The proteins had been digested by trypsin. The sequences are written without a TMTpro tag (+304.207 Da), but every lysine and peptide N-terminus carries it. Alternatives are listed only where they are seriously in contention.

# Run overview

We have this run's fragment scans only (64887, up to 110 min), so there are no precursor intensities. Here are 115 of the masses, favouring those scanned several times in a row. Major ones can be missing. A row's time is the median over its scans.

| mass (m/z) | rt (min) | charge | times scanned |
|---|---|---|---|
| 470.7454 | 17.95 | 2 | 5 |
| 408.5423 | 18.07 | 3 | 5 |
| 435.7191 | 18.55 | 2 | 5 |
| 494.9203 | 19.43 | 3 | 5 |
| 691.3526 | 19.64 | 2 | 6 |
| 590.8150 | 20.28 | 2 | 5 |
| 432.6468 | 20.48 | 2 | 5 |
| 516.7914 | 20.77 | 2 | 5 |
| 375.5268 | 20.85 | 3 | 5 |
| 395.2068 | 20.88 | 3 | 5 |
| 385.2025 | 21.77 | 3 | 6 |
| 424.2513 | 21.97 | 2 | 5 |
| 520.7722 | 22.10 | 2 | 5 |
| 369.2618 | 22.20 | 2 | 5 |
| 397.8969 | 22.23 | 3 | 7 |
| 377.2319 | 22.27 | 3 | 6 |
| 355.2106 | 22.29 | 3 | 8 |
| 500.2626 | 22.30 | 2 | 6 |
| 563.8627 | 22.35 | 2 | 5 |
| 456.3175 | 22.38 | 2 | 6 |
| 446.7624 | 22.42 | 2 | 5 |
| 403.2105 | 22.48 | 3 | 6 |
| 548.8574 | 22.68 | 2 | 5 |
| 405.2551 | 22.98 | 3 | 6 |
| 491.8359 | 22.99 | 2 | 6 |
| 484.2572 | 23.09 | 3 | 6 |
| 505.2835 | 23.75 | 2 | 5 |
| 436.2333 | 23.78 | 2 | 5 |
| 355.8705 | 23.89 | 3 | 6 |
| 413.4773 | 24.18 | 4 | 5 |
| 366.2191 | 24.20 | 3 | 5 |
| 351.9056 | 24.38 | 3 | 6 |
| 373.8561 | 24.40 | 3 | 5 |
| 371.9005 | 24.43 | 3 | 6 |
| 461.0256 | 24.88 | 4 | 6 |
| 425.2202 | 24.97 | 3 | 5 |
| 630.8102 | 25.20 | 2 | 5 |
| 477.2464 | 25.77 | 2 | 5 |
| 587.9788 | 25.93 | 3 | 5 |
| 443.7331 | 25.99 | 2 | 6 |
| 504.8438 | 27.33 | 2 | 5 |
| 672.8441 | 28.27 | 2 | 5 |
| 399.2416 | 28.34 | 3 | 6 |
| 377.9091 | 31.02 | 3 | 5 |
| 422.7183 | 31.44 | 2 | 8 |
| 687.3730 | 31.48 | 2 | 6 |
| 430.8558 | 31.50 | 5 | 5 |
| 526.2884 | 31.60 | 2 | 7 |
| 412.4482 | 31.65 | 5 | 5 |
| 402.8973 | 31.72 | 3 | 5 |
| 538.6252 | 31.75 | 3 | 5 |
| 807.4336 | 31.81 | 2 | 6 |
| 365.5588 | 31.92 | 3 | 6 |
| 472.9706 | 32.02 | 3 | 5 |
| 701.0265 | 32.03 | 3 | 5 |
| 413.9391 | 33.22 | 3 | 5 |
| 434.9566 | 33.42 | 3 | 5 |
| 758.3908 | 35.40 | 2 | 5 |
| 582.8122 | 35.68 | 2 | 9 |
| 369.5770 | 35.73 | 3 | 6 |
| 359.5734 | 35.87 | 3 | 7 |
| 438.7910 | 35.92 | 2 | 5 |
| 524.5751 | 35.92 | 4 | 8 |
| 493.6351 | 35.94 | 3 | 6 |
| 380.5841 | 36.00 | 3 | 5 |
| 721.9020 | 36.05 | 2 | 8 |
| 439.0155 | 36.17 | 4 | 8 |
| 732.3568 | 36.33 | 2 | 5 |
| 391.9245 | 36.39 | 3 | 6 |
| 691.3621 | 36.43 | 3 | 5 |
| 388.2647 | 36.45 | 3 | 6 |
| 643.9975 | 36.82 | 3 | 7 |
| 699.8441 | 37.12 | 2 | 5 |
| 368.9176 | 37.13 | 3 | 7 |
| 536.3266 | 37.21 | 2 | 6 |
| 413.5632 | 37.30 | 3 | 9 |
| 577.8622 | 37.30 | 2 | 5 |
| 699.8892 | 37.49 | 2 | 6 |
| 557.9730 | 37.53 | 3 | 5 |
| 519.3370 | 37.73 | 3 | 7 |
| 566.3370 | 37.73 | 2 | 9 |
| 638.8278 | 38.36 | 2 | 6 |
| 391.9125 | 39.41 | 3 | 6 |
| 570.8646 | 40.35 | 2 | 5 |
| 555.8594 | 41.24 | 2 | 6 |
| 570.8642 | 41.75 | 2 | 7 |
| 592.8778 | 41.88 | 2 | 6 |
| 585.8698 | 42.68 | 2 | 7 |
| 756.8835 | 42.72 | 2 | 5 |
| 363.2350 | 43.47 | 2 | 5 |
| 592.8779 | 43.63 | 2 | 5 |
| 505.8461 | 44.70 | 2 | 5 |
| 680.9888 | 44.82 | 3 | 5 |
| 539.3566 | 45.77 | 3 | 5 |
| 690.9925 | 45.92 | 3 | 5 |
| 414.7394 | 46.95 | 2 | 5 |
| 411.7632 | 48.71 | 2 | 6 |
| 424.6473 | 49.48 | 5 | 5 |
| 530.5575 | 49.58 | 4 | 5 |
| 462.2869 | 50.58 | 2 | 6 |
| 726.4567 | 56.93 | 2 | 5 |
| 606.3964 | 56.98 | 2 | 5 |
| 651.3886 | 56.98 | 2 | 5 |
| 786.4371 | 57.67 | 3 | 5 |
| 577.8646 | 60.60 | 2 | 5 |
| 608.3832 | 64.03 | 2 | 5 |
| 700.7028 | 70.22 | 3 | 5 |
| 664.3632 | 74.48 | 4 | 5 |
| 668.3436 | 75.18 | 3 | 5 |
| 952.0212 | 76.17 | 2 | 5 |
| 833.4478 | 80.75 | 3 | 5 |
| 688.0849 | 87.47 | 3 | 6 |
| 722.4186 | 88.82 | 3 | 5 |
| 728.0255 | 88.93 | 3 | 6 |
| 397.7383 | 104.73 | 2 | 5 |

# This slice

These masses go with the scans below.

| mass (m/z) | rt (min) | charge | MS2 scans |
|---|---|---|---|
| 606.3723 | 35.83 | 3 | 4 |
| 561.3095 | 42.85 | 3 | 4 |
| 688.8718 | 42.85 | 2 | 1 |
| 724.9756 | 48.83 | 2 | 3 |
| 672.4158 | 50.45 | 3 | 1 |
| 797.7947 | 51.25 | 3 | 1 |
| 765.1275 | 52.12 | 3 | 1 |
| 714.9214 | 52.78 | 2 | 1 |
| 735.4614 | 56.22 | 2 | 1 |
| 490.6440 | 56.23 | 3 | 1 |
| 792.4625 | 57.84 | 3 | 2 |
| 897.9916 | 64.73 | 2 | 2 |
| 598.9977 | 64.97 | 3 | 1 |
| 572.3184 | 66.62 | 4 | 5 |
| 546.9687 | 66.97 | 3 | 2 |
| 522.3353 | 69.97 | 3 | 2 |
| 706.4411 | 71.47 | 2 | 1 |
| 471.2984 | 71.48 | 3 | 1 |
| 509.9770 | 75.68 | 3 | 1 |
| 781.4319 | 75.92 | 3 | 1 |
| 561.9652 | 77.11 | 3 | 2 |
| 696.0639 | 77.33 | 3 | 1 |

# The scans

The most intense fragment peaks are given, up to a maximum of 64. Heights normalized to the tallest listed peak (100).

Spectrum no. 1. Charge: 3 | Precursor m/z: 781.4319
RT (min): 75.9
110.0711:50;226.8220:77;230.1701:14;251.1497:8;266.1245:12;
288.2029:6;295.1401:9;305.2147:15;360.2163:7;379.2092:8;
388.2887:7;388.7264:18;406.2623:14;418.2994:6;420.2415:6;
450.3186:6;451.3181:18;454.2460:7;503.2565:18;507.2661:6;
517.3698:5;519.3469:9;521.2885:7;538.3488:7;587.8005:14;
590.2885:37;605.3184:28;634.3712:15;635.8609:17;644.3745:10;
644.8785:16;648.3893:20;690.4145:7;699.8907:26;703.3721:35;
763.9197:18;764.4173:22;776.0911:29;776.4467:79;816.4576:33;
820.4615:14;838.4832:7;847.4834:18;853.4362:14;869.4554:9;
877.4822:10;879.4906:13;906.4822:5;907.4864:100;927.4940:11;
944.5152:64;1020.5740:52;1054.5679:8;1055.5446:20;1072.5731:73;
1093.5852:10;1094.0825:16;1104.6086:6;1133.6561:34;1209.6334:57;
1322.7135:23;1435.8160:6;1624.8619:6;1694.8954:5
First choice: TIEAGMILHQQLLSGAAER
Certainty: 0.99
Interpreted peaks: 110.0711 = Imm-H; 251.1497 = int. LH; 266.1245 = int. HQ; 305.2147 = cleaved tag; 379.2092 = int. LHQ; 406.2623 = b1; 503.2565 = y5; 507.2661 = int. LHQQ; 519.3469 = b2; 590.2885 = y6; 605.3184 = y11++; 635.8609 = b9++; 648.3893 = b3; 699.8907 = b10++; 703.3721 = y7; 763.9197 = b11++; 764.4173 = b11++ M+1; 776.4467 = b5; 816.4576 = y8; 820.4615 = b12++; 879.4906 = a6; 907.4864 = b6; 927.4940 = y9-NH3; 944.5152 = y9; 1020.5740 = b7; 1054.5679 = y10-H2O; 1055.5446 = y10-NH3; 1072.5731 = y10; 1133.6561 = b8; 1209.6334 = y11; 1322.7135 = y12; 1694.8954 = y16

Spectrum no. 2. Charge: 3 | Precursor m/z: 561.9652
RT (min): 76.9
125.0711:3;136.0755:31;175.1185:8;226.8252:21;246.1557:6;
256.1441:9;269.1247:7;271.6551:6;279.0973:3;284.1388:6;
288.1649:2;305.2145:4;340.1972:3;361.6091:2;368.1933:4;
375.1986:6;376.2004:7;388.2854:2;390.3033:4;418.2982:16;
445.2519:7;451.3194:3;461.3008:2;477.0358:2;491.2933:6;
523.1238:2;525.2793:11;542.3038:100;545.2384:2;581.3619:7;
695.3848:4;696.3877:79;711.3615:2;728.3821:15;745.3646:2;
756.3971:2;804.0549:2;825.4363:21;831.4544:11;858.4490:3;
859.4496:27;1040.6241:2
First choice: LYDYPWPGNVR
Certainty: 0.99
Interpreted peaks: 136.0755 = Imm-Y; 175.1185 = y1; 256.1441 = int. PW-CO; 269.1247 = int. PGN; 271.6551 = y5++; 279.0973 = int. YD; 284.1388 = int. PW; 305.2145 = cleaved tag; 368.1933 = int. PGNV; 390.3033 = a1; 418.2982 = b1; 445.2519 = y4; 525.2793 = y5-NH3; 542.3038 = y5; 581.3619 = b2; 696.3877 = b3; 711.3615 = y6-NH3; 728.3821 = y6; 825.4363 = y7; 831.4544 = a4; 859.4496 = b4

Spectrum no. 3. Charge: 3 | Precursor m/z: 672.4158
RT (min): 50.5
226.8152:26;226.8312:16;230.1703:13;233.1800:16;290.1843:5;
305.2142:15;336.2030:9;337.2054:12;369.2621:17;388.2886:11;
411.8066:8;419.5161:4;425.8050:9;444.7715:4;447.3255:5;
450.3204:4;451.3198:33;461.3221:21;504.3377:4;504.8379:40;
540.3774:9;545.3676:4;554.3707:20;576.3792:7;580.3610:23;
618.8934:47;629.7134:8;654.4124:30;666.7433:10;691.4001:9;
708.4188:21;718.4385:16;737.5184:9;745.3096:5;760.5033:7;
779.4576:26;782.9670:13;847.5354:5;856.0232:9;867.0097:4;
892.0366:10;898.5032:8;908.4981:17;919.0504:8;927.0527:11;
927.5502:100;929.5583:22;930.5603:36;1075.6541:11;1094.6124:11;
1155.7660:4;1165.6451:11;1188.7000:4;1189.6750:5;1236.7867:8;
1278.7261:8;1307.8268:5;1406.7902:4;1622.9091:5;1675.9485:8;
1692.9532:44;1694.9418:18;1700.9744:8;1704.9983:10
First choice: KIASVEAQEK
Certainty: 0.99
Interpreted peaks: 305.2142 = cleaved tag; 369.2621 = b1++; 425.8050 = b2++; 451.3198 = y1; 461.3221 = b3++; 504.8379 = b4++; 545.3676 = b5-H2O++; 554.3707 = b5++; 580.3610 = y2; 618.8934 = b6++; 654.4124 = b7++; 666.7433 = parent-NH3+++; 691.4001 = y3-NH3; 708.4188 = y3; 718.4385 = b8++; 737.5184 = b1; 779.4576 = y4; 782.9670 = b9++; 908.4981 = y5; 1094.6124 = y7; 1165.6451 = y8; 1236.7867 = b6; 1278.7261 = y9; 1307.8268 = b7

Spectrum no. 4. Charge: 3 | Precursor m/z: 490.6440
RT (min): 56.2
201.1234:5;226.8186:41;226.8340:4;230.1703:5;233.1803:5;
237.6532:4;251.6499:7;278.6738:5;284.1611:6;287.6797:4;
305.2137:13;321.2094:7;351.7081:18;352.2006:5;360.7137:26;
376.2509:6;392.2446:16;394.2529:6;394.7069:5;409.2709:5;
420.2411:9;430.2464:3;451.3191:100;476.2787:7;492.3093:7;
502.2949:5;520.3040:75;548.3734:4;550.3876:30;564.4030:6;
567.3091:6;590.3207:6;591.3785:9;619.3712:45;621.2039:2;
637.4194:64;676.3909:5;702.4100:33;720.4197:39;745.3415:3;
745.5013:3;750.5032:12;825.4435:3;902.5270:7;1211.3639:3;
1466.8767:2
First choice: SQVTISVK
Certainty: 0.99
Interpreted peaks: 201.1234 = int. VT; 305.2137 = cleaved tag; 392.2446 = b1; 451.3191 = y1; 492.3093 = a2; 502.2949 = b2-H2O; 520.3040 = b2; 550.3876 = y2; 591.3785 = a3; 619.3712 = b3; 637.4194 = y3; 702.4100 = b4-H2O; 720.4197 = b4; 750.5032 = y4; 902.5270 = b6-H2O

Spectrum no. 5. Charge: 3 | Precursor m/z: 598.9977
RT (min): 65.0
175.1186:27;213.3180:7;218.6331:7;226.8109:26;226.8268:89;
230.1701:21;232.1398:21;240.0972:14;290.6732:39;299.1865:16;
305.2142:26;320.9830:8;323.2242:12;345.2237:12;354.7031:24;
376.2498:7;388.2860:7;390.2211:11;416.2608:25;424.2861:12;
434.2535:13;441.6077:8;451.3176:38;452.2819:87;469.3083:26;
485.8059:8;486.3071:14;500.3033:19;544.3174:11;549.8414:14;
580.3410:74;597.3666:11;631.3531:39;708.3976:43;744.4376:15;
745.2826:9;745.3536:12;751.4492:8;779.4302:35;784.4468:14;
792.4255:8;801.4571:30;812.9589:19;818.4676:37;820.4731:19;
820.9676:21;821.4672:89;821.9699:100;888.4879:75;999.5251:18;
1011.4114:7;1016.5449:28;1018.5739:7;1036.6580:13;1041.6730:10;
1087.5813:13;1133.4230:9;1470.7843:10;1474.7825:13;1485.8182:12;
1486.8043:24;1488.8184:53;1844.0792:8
First choice: FQQAQSGLSQALGR
Certainty: 0.99
Interpreted peaks: 175.1186 = y1; 232.1398 = y2; 305.2142 = cleaved tag; 345.2237 = y3; 416.2608 = y4; 424.2861 = a1; 452.2819 = b1; 544.3174 = y5; 580.3410 = b2; 631.3531 = y6; 708.3976 = b3; 744.4376 = y7; 779.4302 = b4; 801.4571 = y8; 888.4879 = y9; 999.5251 = y10-NH3; 1016.5449 = y10; 1087.5813 = y11

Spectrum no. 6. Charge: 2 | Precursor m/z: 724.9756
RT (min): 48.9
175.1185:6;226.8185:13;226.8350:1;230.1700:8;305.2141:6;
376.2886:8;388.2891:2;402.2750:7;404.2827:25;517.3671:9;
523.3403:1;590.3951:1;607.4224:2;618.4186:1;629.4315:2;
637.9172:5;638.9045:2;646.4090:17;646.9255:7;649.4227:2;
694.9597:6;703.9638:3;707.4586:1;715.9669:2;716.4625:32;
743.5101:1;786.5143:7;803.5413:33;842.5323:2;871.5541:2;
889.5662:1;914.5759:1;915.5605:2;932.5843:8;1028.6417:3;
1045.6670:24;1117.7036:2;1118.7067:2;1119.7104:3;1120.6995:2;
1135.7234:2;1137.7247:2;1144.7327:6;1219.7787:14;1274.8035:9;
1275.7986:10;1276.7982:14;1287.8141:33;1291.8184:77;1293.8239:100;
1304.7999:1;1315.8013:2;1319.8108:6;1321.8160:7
First choice: VIEPVKR
Certainty: 0.99
Interpreted peaks: 175.1185 = y1; 305.2141 = cleaved tag; 376.2886 = a1; 402.2750 = y4++; 404.2827 = b1; 517.3671 = b2; 523.3403 = y6++; 590.3951 = y2-NH3; 607.4224 = y2; 618.4186 = a3; 629.4315 = int. PVK; 637.9172 = b6++; 646.4090 = b3; 715.9669 = parent-H2O++; 716.4625 = parent-NH3++; 786.5143 = y4-NH3; 803.5413 = y4; 842.5323 = b5; 914.5759 = y5-H2O; 915.5605 = y5-NH3; 932.5843 = y5; 1028.6417 = y6-NH3; 1045.6670 = y6

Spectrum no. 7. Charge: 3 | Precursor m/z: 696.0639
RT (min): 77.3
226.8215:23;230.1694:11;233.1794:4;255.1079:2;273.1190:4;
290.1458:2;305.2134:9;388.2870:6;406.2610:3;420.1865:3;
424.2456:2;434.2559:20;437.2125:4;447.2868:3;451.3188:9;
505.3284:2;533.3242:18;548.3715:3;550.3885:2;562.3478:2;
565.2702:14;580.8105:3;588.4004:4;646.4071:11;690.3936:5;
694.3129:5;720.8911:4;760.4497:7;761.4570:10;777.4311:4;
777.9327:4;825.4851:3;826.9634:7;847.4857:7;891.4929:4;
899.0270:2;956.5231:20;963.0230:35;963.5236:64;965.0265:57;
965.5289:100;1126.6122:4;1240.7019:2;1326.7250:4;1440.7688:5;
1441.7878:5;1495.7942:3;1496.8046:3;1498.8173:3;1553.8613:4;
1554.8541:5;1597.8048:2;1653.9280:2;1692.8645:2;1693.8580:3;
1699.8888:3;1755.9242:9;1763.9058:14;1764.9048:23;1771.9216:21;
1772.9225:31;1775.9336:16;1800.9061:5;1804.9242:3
First choice: EVLNSLKEQFDR
Certainty: 0.99
Interpreted peaks: 273.1190 = y2-NH3; 290.1458 = y2; 305.2134 = cleaved tag; 406.2610 = a1; 420.1865 = y3-NH3; 434.2559 = b1; 437.2125 = y3; 505.3284 = a2; 533.3242 = b2; 565.2702 = y4; 646.4071 = b3; 690.3936 = parent-NH3+++; 694.3129 = y5; 720.8911 = y9++; 760.4497 = b4; 761.4570 = b8++; 777.4311 = y10++; 777.9327 = y10++ M+1; 825.4851 = b9++; 826.9634 = y11++; 847.4857 = b5; 899.0270 = b10++; 1126.6122 = y6; 1326.7250 = y8; 1440.7688 = y9; 1553.8613 = y10; 1554.8541 = y10 M+1

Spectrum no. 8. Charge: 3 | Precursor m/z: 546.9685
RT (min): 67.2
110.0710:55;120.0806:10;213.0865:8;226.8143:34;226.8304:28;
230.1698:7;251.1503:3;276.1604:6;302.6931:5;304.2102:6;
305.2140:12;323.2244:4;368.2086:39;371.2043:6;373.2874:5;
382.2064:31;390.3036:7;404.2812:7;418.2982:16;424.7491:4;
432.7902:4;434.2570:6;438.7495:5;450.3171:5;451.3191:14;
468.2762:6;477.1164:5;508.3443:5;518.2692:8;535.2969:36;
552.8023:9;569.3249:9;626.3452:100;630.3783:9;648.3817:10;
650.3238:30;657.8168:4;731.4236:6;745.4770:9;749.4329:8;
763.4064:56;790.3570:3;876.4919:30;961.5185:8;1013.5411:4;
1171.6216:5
First choice: YTGHLIDFNVR
Certainty: 0.99
Interpreted peaks: 110.0710 = Imm-H; 120.0806 = Imm-F; 251.1503 = int. HL; 305.2140 = cleaved tag; 371.2043 = y3-NH3; 382.2064 = b4++; 438.7495 = b5++; 468.2762 = b1; 518.2692 = y4-NH3; 535.2969 = y4; 552.8023 = b7++; 569.3249 = b2; 626.3452 = b3; 650.3238 = y5; 763.4064 = b4; 876.4919 = b5; 1013.5411 = y8; 1171.6216 = y10

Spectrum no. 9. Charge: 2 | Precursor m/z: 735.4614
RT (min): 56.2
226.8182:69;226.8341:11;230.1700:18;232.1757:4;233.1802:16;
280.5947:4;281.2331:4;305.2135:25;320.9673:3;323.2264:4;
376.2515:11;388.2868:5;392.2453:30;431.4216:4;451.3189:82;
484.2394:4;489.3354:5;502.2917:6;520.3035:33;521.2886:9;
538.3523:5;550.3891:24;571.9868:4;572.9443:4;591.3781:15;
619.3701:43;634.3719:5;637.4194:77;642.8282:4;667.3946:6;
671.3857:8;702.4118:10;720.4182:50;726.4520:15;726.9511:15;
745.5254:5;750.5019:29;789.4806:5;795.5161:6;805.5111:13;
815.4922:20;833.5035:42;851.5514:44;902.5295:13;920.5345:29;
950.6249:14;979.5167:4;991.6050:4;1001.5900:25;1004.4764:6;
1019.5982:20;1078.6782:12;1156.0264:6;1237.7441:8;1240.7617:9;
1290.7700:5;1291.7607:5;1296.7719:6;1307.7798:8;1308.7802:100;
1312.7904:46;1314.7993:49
Same neutral mass as scan 4, at another charge and at about the same time. Shared peaks include scan 4's b1, b2, b3, b4, y1, y2, y3 and y4.
First choice: SQVTISVK
Certainty: 0.99
Interpreted peaks: 305.2135 = cleaved tag; 392.2453 = b1; 451.3189 = y1; 502.2917 = b2-H2O; 520.3035 = b2; 550.3891 = y2; 591.3781 = a3; 619.3701 = b3; 637.4194 = y3; 702.4118 = b4-H2O; 720.4182 = b4; 726.4520 = parent-H2O++; 726.9511 = parent-NH3++; 750.5019 = y4; 805.5111 = a5; 815.4922 = b5-H2O; 833.5035 = b5; 851.5514 = y5; 902.5295 = b6-H2O; 920.5345 = b6; 950.6249 = y6; 991.6050 = a7; 1001.5900 = b7-H2O; 1019.5982 = b7; 1078.6782 = y7

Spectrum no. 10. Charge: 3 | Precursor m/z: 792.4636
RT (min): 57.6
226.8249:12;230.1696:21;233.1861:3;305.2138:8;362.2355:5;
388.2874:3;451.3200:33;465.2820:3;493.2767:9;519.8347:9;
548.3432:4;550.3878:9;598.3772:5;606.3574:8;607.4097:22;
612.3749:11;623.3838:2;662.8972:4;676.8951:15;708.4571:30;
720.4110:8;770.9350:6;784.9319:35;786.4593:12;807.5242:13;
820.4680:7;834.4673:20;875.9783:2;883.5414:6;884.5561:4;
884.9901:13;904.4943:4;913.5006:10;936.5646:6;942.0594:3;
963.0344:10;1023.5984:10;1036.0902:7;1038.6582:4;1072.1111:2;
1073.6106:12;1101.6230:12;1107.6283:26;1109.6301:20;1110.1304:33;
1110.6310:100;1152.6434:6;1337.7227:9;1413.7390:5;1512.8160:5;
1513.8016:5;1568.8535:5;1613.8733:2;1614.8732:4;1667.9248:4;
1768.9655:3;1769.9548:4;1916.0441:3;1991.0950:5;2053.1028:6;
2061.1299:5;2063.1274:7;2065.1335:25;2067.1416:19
First choice: GMLKGQESEVTGVK
Certainty: 0.99
Interpreted peaks: 305.2138 = cleaved tag; 362.2355 = b1; 451.3200 = y1; 465.2820 = a2; 493.2767 = b2; 519.8347 = b4++; 548.3432 = b5++; 550.3878 = y2; 606.3574 = b3; 607.4097 = y3; 612.3749 = b6++; 676.8951 = b7++; 708.4571 = y4; 720.4110 = b8++; 784.9319 = b9++; 786.4593 = parent-H2O+++; 807.5242 = y5; 834.4673 = b10++; 875.9783 = b11-H2O++; 884.9901 = b11++; 904.4943 = b12-H2O++; 913.5006 = b12++; 936.5646 = y6; 942.0594 = y12++; 963.0344 = b13++; 1023.5984 = y7; 1038.6582 = b4; 1152.6434 = y8; 1337.7227 = y10; 1568.8535 = b9; 1667.9248 = b10; 1768.9655 = b11; 1769.9548 = b11 M+1

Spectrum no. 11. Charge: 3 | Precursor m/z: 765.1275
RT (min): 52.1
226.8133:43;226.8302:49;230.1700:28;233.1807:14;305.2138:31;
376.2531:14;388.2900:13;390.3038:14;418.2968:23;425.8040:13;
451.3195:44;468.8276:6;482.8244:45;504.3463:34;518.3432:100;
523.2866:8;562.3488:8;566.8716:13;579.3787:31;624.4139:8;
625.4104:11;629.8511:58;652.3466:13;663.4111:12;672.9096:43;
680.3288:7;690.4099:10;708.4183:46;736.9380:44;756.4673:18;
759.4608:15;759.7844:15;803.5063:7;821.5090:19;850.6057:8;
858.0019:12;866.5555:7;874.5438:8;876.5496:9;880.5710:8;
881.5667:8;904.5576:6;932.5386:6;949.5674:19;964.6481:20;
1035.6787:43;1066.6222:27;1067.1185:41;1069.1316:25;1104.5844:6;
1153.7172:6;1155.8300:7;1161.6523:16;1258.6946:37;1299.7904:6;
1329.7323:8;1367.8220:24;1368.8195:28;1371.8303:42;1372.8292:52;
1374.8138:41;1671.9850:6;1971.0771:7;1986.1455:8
First choice: IKNAPPDQIEQK
Certainty: 0.99
Interpreted peaks: 305.2138 = cleaved tag; 390.3038 = a1; 418.2968 = b1; 425.8040 = b2++; 451.3195 = y1; 482.8244 = b3++; 518.3432 = b4++; 562.3488 = y2-NH3; 566.8716 = b5++; 579.3787 = y2; 629.8511 = y8++; 672.9096 = b7++; 680.3288 = int. PPDQIE; 690.4099 = y3-H2O; 708.4183 = y3; 736.9380 = b8++; 821.5090 = y4; 850.6057 = b2; 858.0019 = b10++; 932.5386 = y5-NH3; 949.5674 = y5; 964.6481 = b3; 1035.6787 = b4; 1161.6523 = y7; 1258.6946 = y8; 1329.7323 = y9

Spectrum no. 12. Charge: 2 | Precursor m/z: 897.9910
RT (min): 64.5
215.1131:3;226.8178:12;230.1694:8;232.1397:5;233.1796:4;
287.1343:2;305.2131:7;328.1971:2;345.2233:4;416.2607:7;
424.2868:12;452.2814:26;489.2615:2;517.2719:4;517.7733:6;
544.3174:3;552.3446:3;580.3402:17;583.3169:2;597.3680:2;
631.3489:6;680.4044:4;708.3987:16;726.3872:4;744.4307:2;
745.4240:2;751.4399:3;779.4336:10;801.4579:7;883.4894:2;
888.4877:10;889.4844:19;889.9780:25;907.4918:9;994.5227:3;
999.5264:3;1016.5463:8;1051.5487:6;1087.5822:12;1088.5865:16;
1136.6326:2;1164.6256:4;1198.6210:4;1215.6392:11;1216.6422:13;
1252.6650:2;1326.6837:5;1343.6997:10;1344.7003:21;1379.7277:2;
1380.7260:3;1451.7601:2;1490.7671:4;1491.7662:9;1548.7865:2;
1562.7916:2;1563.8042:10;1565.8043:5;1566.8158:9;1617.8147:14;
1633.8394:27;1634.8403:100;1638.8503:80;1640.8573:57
Same neutral mass as scan 5, in a different charge state and at about the same time. Shared peaks include scan 5's y4, y5, y6, y7, y8, y9, y10 and y11.
First choice: FQQAQSGLSQALGR
Certainty: 0.99
Interpreted peaks: 215.1131 = y2-NH3; 232.1397 = y2; 287.1343 = int. AQS; 305.2131 = cleaved tag; 328.1971 = y3-NH3; 345.2233 = y3; 416.2607 = y4; 424.2868 = a1; 452.2814 = b1; 544.3174 = y5; 552.3446 = a2; 580.3402 = b2; 631.3489 = y6; 680.4044 = a3; 708.3987 = b3; 744.4307 = y7; 751.4399 = a4; 779.4336 = b4; 801.4579 = y8; 888.4877 = y9; 889.4844 = parent-NH3++; 907.4918 = b5; 994.5227 = b6; 999.5264 = y10-NH3; 1016.5463 = y10; 1051.5487 = b7; 1087.5822 = y11; 1088.5865 = y11 M+1; 1136.6326 = a8; 1164.6256 = b8; 1198.6210 = y12-NH3; 1215.6392 = y12; 1216.6422 = y12 M+1; 1326.6837 = y13-NH3; 1343.6997 = y13; 1379.7277 = b10; 1380.7260 = b10 M+1

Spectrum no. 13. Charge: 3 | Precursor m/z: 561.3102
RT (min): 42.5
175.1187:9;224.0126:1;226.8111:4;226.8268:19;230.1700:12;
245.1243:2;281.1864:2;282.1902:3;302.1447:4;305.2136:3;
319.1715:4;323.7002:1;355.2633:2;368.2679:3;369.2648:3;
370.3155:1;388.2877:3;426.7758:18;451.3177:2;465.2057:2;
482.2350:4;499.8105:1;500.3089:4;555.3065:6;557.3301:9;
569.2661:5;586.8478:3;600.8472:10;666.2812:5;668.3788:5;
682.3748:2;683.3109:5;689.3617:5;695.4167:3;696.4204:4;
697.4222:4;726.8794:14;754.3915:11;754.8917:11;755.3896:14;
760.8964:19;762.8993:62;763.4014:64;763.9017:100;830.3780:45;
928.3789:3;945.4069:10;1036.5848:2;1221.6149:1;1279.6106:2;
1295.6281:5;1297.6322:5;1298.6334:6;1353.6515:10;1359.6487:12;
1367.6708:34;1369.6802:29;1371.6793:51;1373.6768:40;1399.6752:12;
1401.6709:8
First choice: KDFNSYGSR
Certainty: 0.99
Interpreted peaks: 175.1187 = y1; 245.1243 = y2-NH3; 302.1447 = y3-NH3; 305.2136 = cleaved tag; 319.1715 = y3; 369.2648 = b1++; 426.7758 = b2++; 465.2057 = y4-NH3; 482.2350 = y4; 500.3089 = b3++; 555.3065 = parent-H2O+++; 557.3301 = b4++; 569.2661 = y5; 600.8472 = b5++; 666.2812 = y6-NH3; 682.3748 = b6++; 683.3109 = y6; 830.3780 = y7; 928.3789 = y8-NH3; 945.4069 = y8

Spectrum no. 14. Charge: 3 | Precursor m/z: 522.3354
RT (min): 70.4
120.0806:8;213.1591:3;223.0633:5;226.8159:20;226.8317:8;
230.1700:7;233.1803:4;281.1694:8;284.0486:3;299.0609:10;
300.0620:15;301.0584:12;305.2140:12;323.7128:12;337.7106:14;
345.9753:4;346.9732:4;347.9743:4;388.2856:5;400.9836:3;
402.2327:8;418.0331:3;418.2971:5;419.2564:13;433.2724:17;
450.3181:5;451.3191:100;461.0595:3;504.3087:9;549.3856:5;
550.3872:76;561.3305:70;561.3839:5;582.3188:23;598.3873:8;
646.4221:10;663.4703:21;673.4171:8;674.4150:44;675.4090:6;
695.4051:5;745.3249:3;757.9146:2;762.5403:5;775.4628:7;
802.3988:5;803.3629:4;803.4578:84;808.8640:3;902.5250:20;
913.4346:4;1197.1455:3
First choice: QAGIEVLVK
Certainty: 0.99
Interpreted peaks: 213.1591 = int. VL; 305.2140 = cleaved tag; 433.2724 = b1; 451.3191 = y1; 504.3087 = b2; 550.3872 = y2; 561.3305 = b3; 646.4221 = a4; 663.4703 = y3; 674.4150 = b4; 762.5403 = y4; 775.4628 = a5; 803.4578 = b5; 902.5250 = b6

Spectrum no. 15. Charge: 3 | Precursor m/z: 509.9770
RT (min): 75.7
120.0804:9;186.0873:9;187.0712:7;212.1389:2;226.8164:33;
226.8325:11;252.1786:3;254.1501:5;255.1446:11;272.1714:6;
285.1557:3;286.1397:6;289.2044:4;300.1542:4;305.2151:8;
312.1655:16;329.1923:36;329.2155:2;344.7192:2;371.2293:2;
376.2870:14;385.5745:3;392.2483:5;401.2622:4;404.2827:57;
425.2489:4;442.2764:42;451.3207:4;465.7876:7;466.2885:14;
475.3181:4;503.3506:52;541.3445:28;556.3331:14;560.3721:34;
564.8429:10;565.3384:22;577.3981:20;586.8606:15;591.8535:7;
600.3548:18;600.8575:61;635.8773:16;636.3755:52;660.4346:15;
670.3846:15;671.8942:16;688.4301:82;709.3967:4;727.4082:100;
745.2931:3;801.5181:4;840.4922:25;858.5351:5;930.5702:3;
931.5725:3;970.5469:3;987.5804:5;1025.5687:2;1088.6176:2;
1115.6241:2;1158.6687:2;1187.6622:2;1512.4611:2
First choice: RINLEM[Oxidation]K
Certainty: 0.85
Interpreted peaks: 305.2151 = cleaved tag; 344.7192 = b3++; 401.2622 = b4++; 451.3207 = y1; 465.7876 = b5++; 660.4346 = a3; 688.4301 = b3; 709.3967 = y3-H2O; 727.4082 = y3; 801.5181 = b4; 840.4922 = y4; 930.5702 = b5

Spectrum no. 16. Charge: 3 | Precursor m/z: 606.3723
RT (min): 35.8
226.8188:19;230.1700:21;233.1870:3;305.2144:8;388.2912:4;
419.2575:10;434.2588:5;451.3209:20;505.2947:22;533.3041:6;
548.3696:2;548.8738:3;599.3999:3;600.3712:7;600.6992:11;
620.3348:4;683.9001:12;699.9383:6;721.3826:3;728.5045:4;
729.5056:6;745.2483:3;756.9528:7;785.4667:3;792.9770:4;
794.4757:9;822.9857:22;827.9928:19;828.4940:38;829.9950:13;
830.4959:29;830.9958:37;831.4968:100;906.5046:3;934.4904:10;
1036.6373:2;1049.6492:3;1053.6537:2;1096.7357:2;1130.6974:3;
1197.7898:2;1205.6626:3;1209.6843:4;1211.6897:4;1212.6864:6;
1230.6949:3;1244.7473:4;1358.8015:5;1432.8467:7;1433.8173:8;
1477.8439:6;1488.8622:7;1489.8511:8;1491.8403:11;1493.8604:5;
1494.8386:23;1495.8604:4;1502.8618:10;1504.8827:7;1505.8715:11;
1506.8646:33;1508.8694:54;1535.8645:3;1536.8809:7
First choice: NNSTNVKK
Certainty: 0.90
Interpreted peaks: 305.2144 = cleaved tag; 419.2575 = b1; 451.3209 = y1; 533.3041 = b2; 548.8738 = y4++; 599.3999 = y5++; 600.3712 = parent-H2O+++; 600.6992 = parent-NH3+++; 620.3348 = b3; 683.9001 = b7++; 699.9383 = y7++; 721.3826 = b4; 906.5046 = a6; 934.4904 = b6; 1096.7357 = y4; 1197.7898 = y5

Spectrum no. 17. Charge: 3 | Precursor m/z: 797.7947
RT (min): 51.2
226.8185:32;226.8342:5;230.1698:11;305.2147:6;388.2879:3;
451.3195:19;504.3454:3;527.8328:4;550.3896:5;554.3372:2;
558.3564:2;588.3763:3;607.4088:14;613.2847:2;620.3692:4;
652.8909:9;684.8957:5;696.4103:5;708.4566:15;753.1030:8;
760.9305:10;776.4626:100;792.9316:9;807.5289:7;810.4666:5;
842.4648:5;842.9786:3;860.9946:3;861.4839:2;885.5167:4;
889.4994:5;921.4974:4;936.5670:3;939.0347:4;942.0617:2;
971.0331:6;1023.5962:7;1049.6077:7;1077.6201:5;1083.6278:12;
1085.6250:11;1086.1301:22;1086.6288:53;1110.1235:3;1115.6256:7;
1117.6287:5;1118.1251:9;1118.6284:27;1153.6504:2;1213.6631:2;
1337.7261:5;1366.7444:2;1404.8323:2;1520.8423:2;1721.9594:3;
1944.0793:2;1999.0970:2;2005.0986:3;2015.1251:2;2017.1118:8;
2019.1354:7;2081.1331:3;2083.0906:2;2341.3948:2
Relative to scan 10, the neutral mass is about 15.99 Da heavier. Recurring here: scan 10's y2, y3, y4, y5, y6, y7, y10 and y12++. Moved by the same mass, divided by the ion's charge: that scan's b4++ to 527.8328, b6++ to 620.3692, b7++ to 684.8957, b9++ to 792.9316, b10++ to 842.4648.
First choice: GM[Oxidation]LKGQESEVTGVK
Certainty: 0.99
Interpreted peaks: 305.2147 = cleaved tag; 451.3195 = y1; 527.8328 = b4++; 550.3896 = y2; 558.3564 = b3-CH4SO; 607.4088 = y3; 620.3692 = b6++; 684.8957 = b7++; 708.4566 = y4; 776.4626 = parent-CH4SO+++; 792.9316 = b9++; 807.5289 = y5; 842.4648 = b10++; 885.5167 = y11++; 921.4974 = b12++; 936.5670 = y6; 942.0617 = y12++; 971.0331 = b13++; 1023.5962 = y7; 1337.7261 = y10

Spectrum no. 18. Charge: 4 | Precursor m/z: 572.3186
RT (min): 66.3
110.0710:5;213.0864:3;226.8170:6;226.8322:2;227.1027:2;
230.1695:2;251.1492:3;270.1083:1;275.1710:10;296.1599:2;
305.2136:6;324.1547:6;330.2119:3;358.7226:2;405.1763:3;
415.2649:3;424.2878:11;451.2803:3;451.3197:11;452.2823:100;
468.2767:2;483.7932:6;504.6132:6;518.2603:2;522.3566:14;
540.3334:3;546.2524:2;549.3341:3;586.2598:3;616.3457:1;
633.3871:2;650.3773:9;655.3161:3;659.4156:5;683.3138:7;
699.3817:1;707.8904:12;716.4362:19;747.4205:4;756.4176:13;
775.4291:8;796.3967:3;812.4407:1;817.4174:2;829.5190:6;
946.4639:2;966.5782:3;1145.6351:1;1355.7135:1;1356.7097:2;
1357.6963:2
First choice: unknown

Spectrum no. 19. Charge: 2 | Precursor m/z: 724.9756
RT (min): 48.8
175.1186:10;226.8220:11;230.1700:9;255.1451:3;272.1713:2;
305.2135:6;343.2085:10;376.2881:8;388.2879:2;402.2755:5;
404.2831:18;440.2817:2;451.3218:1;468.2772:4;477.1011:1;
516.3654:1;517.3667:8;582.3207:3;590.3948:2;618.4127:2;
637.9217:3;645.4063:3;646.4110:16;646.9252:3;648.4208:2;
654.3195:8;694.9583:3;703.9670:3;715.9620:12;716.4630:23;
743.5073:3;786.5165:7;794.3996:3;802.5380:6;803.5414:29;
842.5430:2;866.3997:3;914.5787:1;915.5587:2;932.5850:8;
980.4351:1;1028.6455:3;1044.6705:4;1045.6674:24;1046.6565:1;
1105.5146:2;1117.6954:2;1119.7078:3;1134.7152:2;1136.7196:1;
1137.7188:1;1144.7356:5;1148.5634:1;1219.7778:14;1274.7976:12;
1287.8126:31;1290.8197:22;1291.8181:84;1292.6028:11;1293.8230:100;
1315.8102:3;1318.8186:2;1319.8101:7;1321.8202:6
The same precursor as scan 6 and at about the same time. Recurring here: that scan's b2, b3, b6++, y1, y4, y4++, y5 and y6.
First choice: VIEPVKR
Certainty: 0.98
Interpreted peaks: 175.1186 = y1; 305.2135 = cleaved tag; 376.2881 = a1; 402.2755 = y4++; 404.2831 = b1; 517.3667 = b2; 590.3948 = y2-NH3; 618.4127 = a3; 637.9217 = b6++; 646.4110 = b3; 716.4630 = parent-NH3++; 786.5165 = y4-NH3; 803.5414 = y4; 914.5787 = y5-H2O; 915.5587 = y5-NH3; 932.5850 = y5; 1028.6455 = y6-NH3; 1045.6674 = y6

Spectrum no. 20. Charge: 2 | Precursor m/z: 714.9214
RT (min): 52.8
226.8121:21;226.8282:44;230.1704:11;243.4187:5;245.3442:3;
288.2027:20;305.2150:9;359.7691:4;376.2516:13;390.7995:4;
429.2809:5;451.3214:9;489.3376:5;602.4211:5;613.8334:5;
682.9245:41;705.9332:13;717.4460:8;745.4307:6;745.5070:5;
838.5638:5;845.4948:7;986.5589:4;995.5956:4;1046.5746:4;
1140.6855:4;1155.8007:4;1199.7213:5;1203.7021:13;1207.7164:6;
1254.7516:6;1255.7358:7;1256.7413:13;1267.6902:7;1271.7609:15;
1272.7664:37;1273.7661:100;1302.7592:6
First choice: ALIDNM[Oxidation]K
Certainty: 0.90
Interpreted peaks: 305.2150 = cleaved tag; 376.2516 = b1; 451.3214 = y1; 489.3376 = b2; 602.4211 = b3; 682.9245 = parent-CH4SO++; 717.4460 = b4

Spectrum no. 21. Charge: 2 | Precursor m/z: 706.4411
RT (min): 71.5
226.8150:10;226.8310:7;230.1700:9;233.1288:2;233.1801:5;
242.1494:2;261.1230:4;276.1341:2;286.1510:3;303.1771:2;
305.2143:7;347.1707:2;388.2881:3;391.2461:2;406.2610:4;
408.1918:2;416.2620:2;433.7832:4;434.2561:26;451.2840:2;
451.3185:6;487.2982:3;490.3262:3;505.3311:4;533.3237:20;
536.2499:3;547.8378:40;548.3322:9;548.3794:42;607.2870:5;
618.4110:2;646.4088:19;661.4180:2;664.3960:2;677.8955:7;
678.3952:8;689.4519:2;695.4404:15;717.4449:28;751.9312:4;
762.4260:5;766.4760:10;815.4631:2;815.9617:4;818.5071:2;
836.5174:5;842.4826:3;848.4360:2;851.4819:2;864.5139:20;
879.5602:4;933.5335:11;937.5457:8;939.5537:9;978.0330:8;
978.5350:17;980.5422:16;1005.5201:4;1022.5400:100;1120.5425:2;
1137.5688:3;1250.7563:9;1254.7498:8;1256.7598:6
First choice: EVIAFPK
Certainty: 0.99
Interpreted peaks: 305.2143 = cleaved tag; 406.2610 = a1; 434.2561 = b1; 451.3185 = y1; 505.3311 = a2; 533.3237 = b2; 618.4110 = a3; 646.4088 = b3; 689.4519 = a4; 695.4404 = y3; 717.4449 = b4; 766.4760 = y4; 836.5174 = a5; 864.5139 = b5; 879.5602 = y5
Likely interfering peptide: EKLDPYFQALQR (3+), giving 303.1771 = y2; 416.2620 = y3; 487.2982 = y4; 762.4260 = y6; 1022.5400 = y8; 1137.5688 = y9

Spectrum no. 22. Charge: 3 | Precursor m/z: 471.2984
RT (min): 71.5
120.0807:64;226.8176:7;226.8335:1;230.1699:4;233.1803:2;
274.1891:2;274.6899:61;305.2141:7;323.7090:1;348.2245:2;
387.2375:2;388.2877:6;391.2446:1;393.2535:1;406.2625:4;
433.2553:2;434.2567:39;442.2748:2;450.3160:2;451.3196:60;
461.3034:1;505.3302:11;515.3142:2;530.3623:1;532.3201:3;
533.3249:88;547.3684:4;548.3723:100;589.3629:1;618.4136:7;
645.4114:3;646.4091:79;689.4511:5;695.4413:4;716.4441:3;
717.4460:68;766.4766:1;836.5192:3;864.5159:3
The same neutral mass as scan 21, at another charge and at about the same time. The peaks in common include that scan's b1, b2, b3, b4, b5, y1, y3 and y4.
First choice: EVIAFPK
Certainty: 0.99
Interpreted peaks: 120.0807 = Imm-F; 274.6899 = y2++; 305.2141 = cleaved tag; 348.2245 = y3++; 406.2625 = a1; 434.2567 = b1; 451.3196 = y1; 505.3302 = a2; 515.3142 = b2-H2O; 530.3623 = y2-H2O; 533.3249 = b2; 548.3723 = y2; 618.4136 = a3; 646.4091 = b3; 689.4511 = a4; 695.4413 = y3; 717.4460 = b4; 766.4766 = y4; 836.5192 = a5; 864.5159 = b5

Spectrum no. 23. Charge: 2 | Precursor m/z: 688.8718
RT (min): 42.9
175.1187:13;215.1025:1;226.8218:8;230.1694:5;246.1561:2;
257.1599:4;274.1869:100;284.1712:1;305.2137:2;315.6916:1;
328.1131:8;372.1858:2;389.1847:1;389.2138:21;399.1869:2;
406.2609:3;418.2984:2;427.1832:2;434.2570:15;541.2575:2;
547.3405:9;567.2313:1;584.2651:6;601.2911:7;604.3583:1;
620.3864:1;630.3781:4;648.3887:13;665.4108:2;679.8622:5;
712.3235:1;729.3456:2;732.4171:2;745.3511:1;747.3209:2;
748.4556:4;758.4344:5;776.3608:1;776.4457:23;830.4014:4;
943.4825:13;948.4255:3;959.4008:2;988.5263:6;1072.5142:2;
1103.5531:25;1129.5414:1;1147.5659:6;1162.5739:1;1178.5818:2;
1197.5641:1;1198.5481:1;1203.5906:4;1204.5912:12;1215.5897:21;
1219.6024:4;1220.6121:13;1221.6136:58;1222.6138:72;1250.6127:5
First choice: ELTQPDDVR
Certainty: 0.99
Interpreted peaks: 175.1187 = y1; 215.1025 = int. DV; 257.1599 = y2-NH3; 274.1869 = y2; 305.2137 = cleaved tag; 328.1131 = int. PDD; 372.1858 = y3-NH3; 389.2138 = y3; 406.2609 = a1; 427.1832 = int. PDDV; 434.2570 = b1; 547.3405 = b2; 584.2651 = y5-NH3; 601.2911 = y5; 630.3781 = b3-H2O; 648.3887 = b3; 679.8622 = parent-H2O++; 712.3235 = y6-NH3; 729.3456 = y6; 748.4556 = a4; 758.4344 = b4-H2O; 776.4457 = b4; 830.4014 = y7; 943.4825 = y8; 988.5263 = b6; 1103.5531 = b7

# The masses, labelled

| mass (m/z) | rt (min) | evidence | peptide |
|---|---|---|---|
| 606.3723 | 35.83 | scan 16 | NNSTNVKK |
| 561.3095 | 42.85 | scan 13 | KDFNSYGSR |
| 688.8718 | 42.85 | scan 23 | ELTQPDDVR |
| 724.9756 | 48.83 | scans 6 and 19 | VIEPVKR |
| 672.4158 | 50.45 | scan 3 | KIASVEAQEK |
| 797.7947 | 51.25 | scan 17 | GM[Oxidation]LKGQESEVTGVK |
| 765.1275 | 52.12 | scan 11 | IKNAPPDQIEQK |
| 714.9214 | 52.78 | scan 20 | ALIDNM[Oxidation]K |
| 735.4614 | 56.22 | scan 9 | SQVTISVK |
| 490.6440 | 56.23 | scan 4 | SQVTISVK |
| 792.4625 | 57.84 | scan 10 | GMLKGQESEVTGVK |
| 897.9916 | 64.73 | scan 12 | FQQAQSGLSQALGR |
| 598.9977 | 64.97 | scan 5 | FQQAQSGLSQALGR |
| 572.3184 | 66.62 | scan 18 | not assigned |
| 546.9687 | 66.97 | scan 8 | YTGHLIDFNVR |
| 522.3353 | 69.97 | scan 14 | QAGIEVLVK |
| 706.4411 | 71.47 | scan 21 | EVIAFPK |
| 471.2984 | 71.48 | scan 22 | EVIAFPK |
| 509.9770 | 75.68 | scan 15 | RINLEM[Oxidation]K |
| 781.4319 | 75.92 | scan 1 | TIEAGMILHQQLLSGAAER |
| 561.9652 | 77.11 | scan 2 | LYDYPWPGNVR |
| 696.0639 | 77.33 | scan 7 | EVLNSLKEQFDR |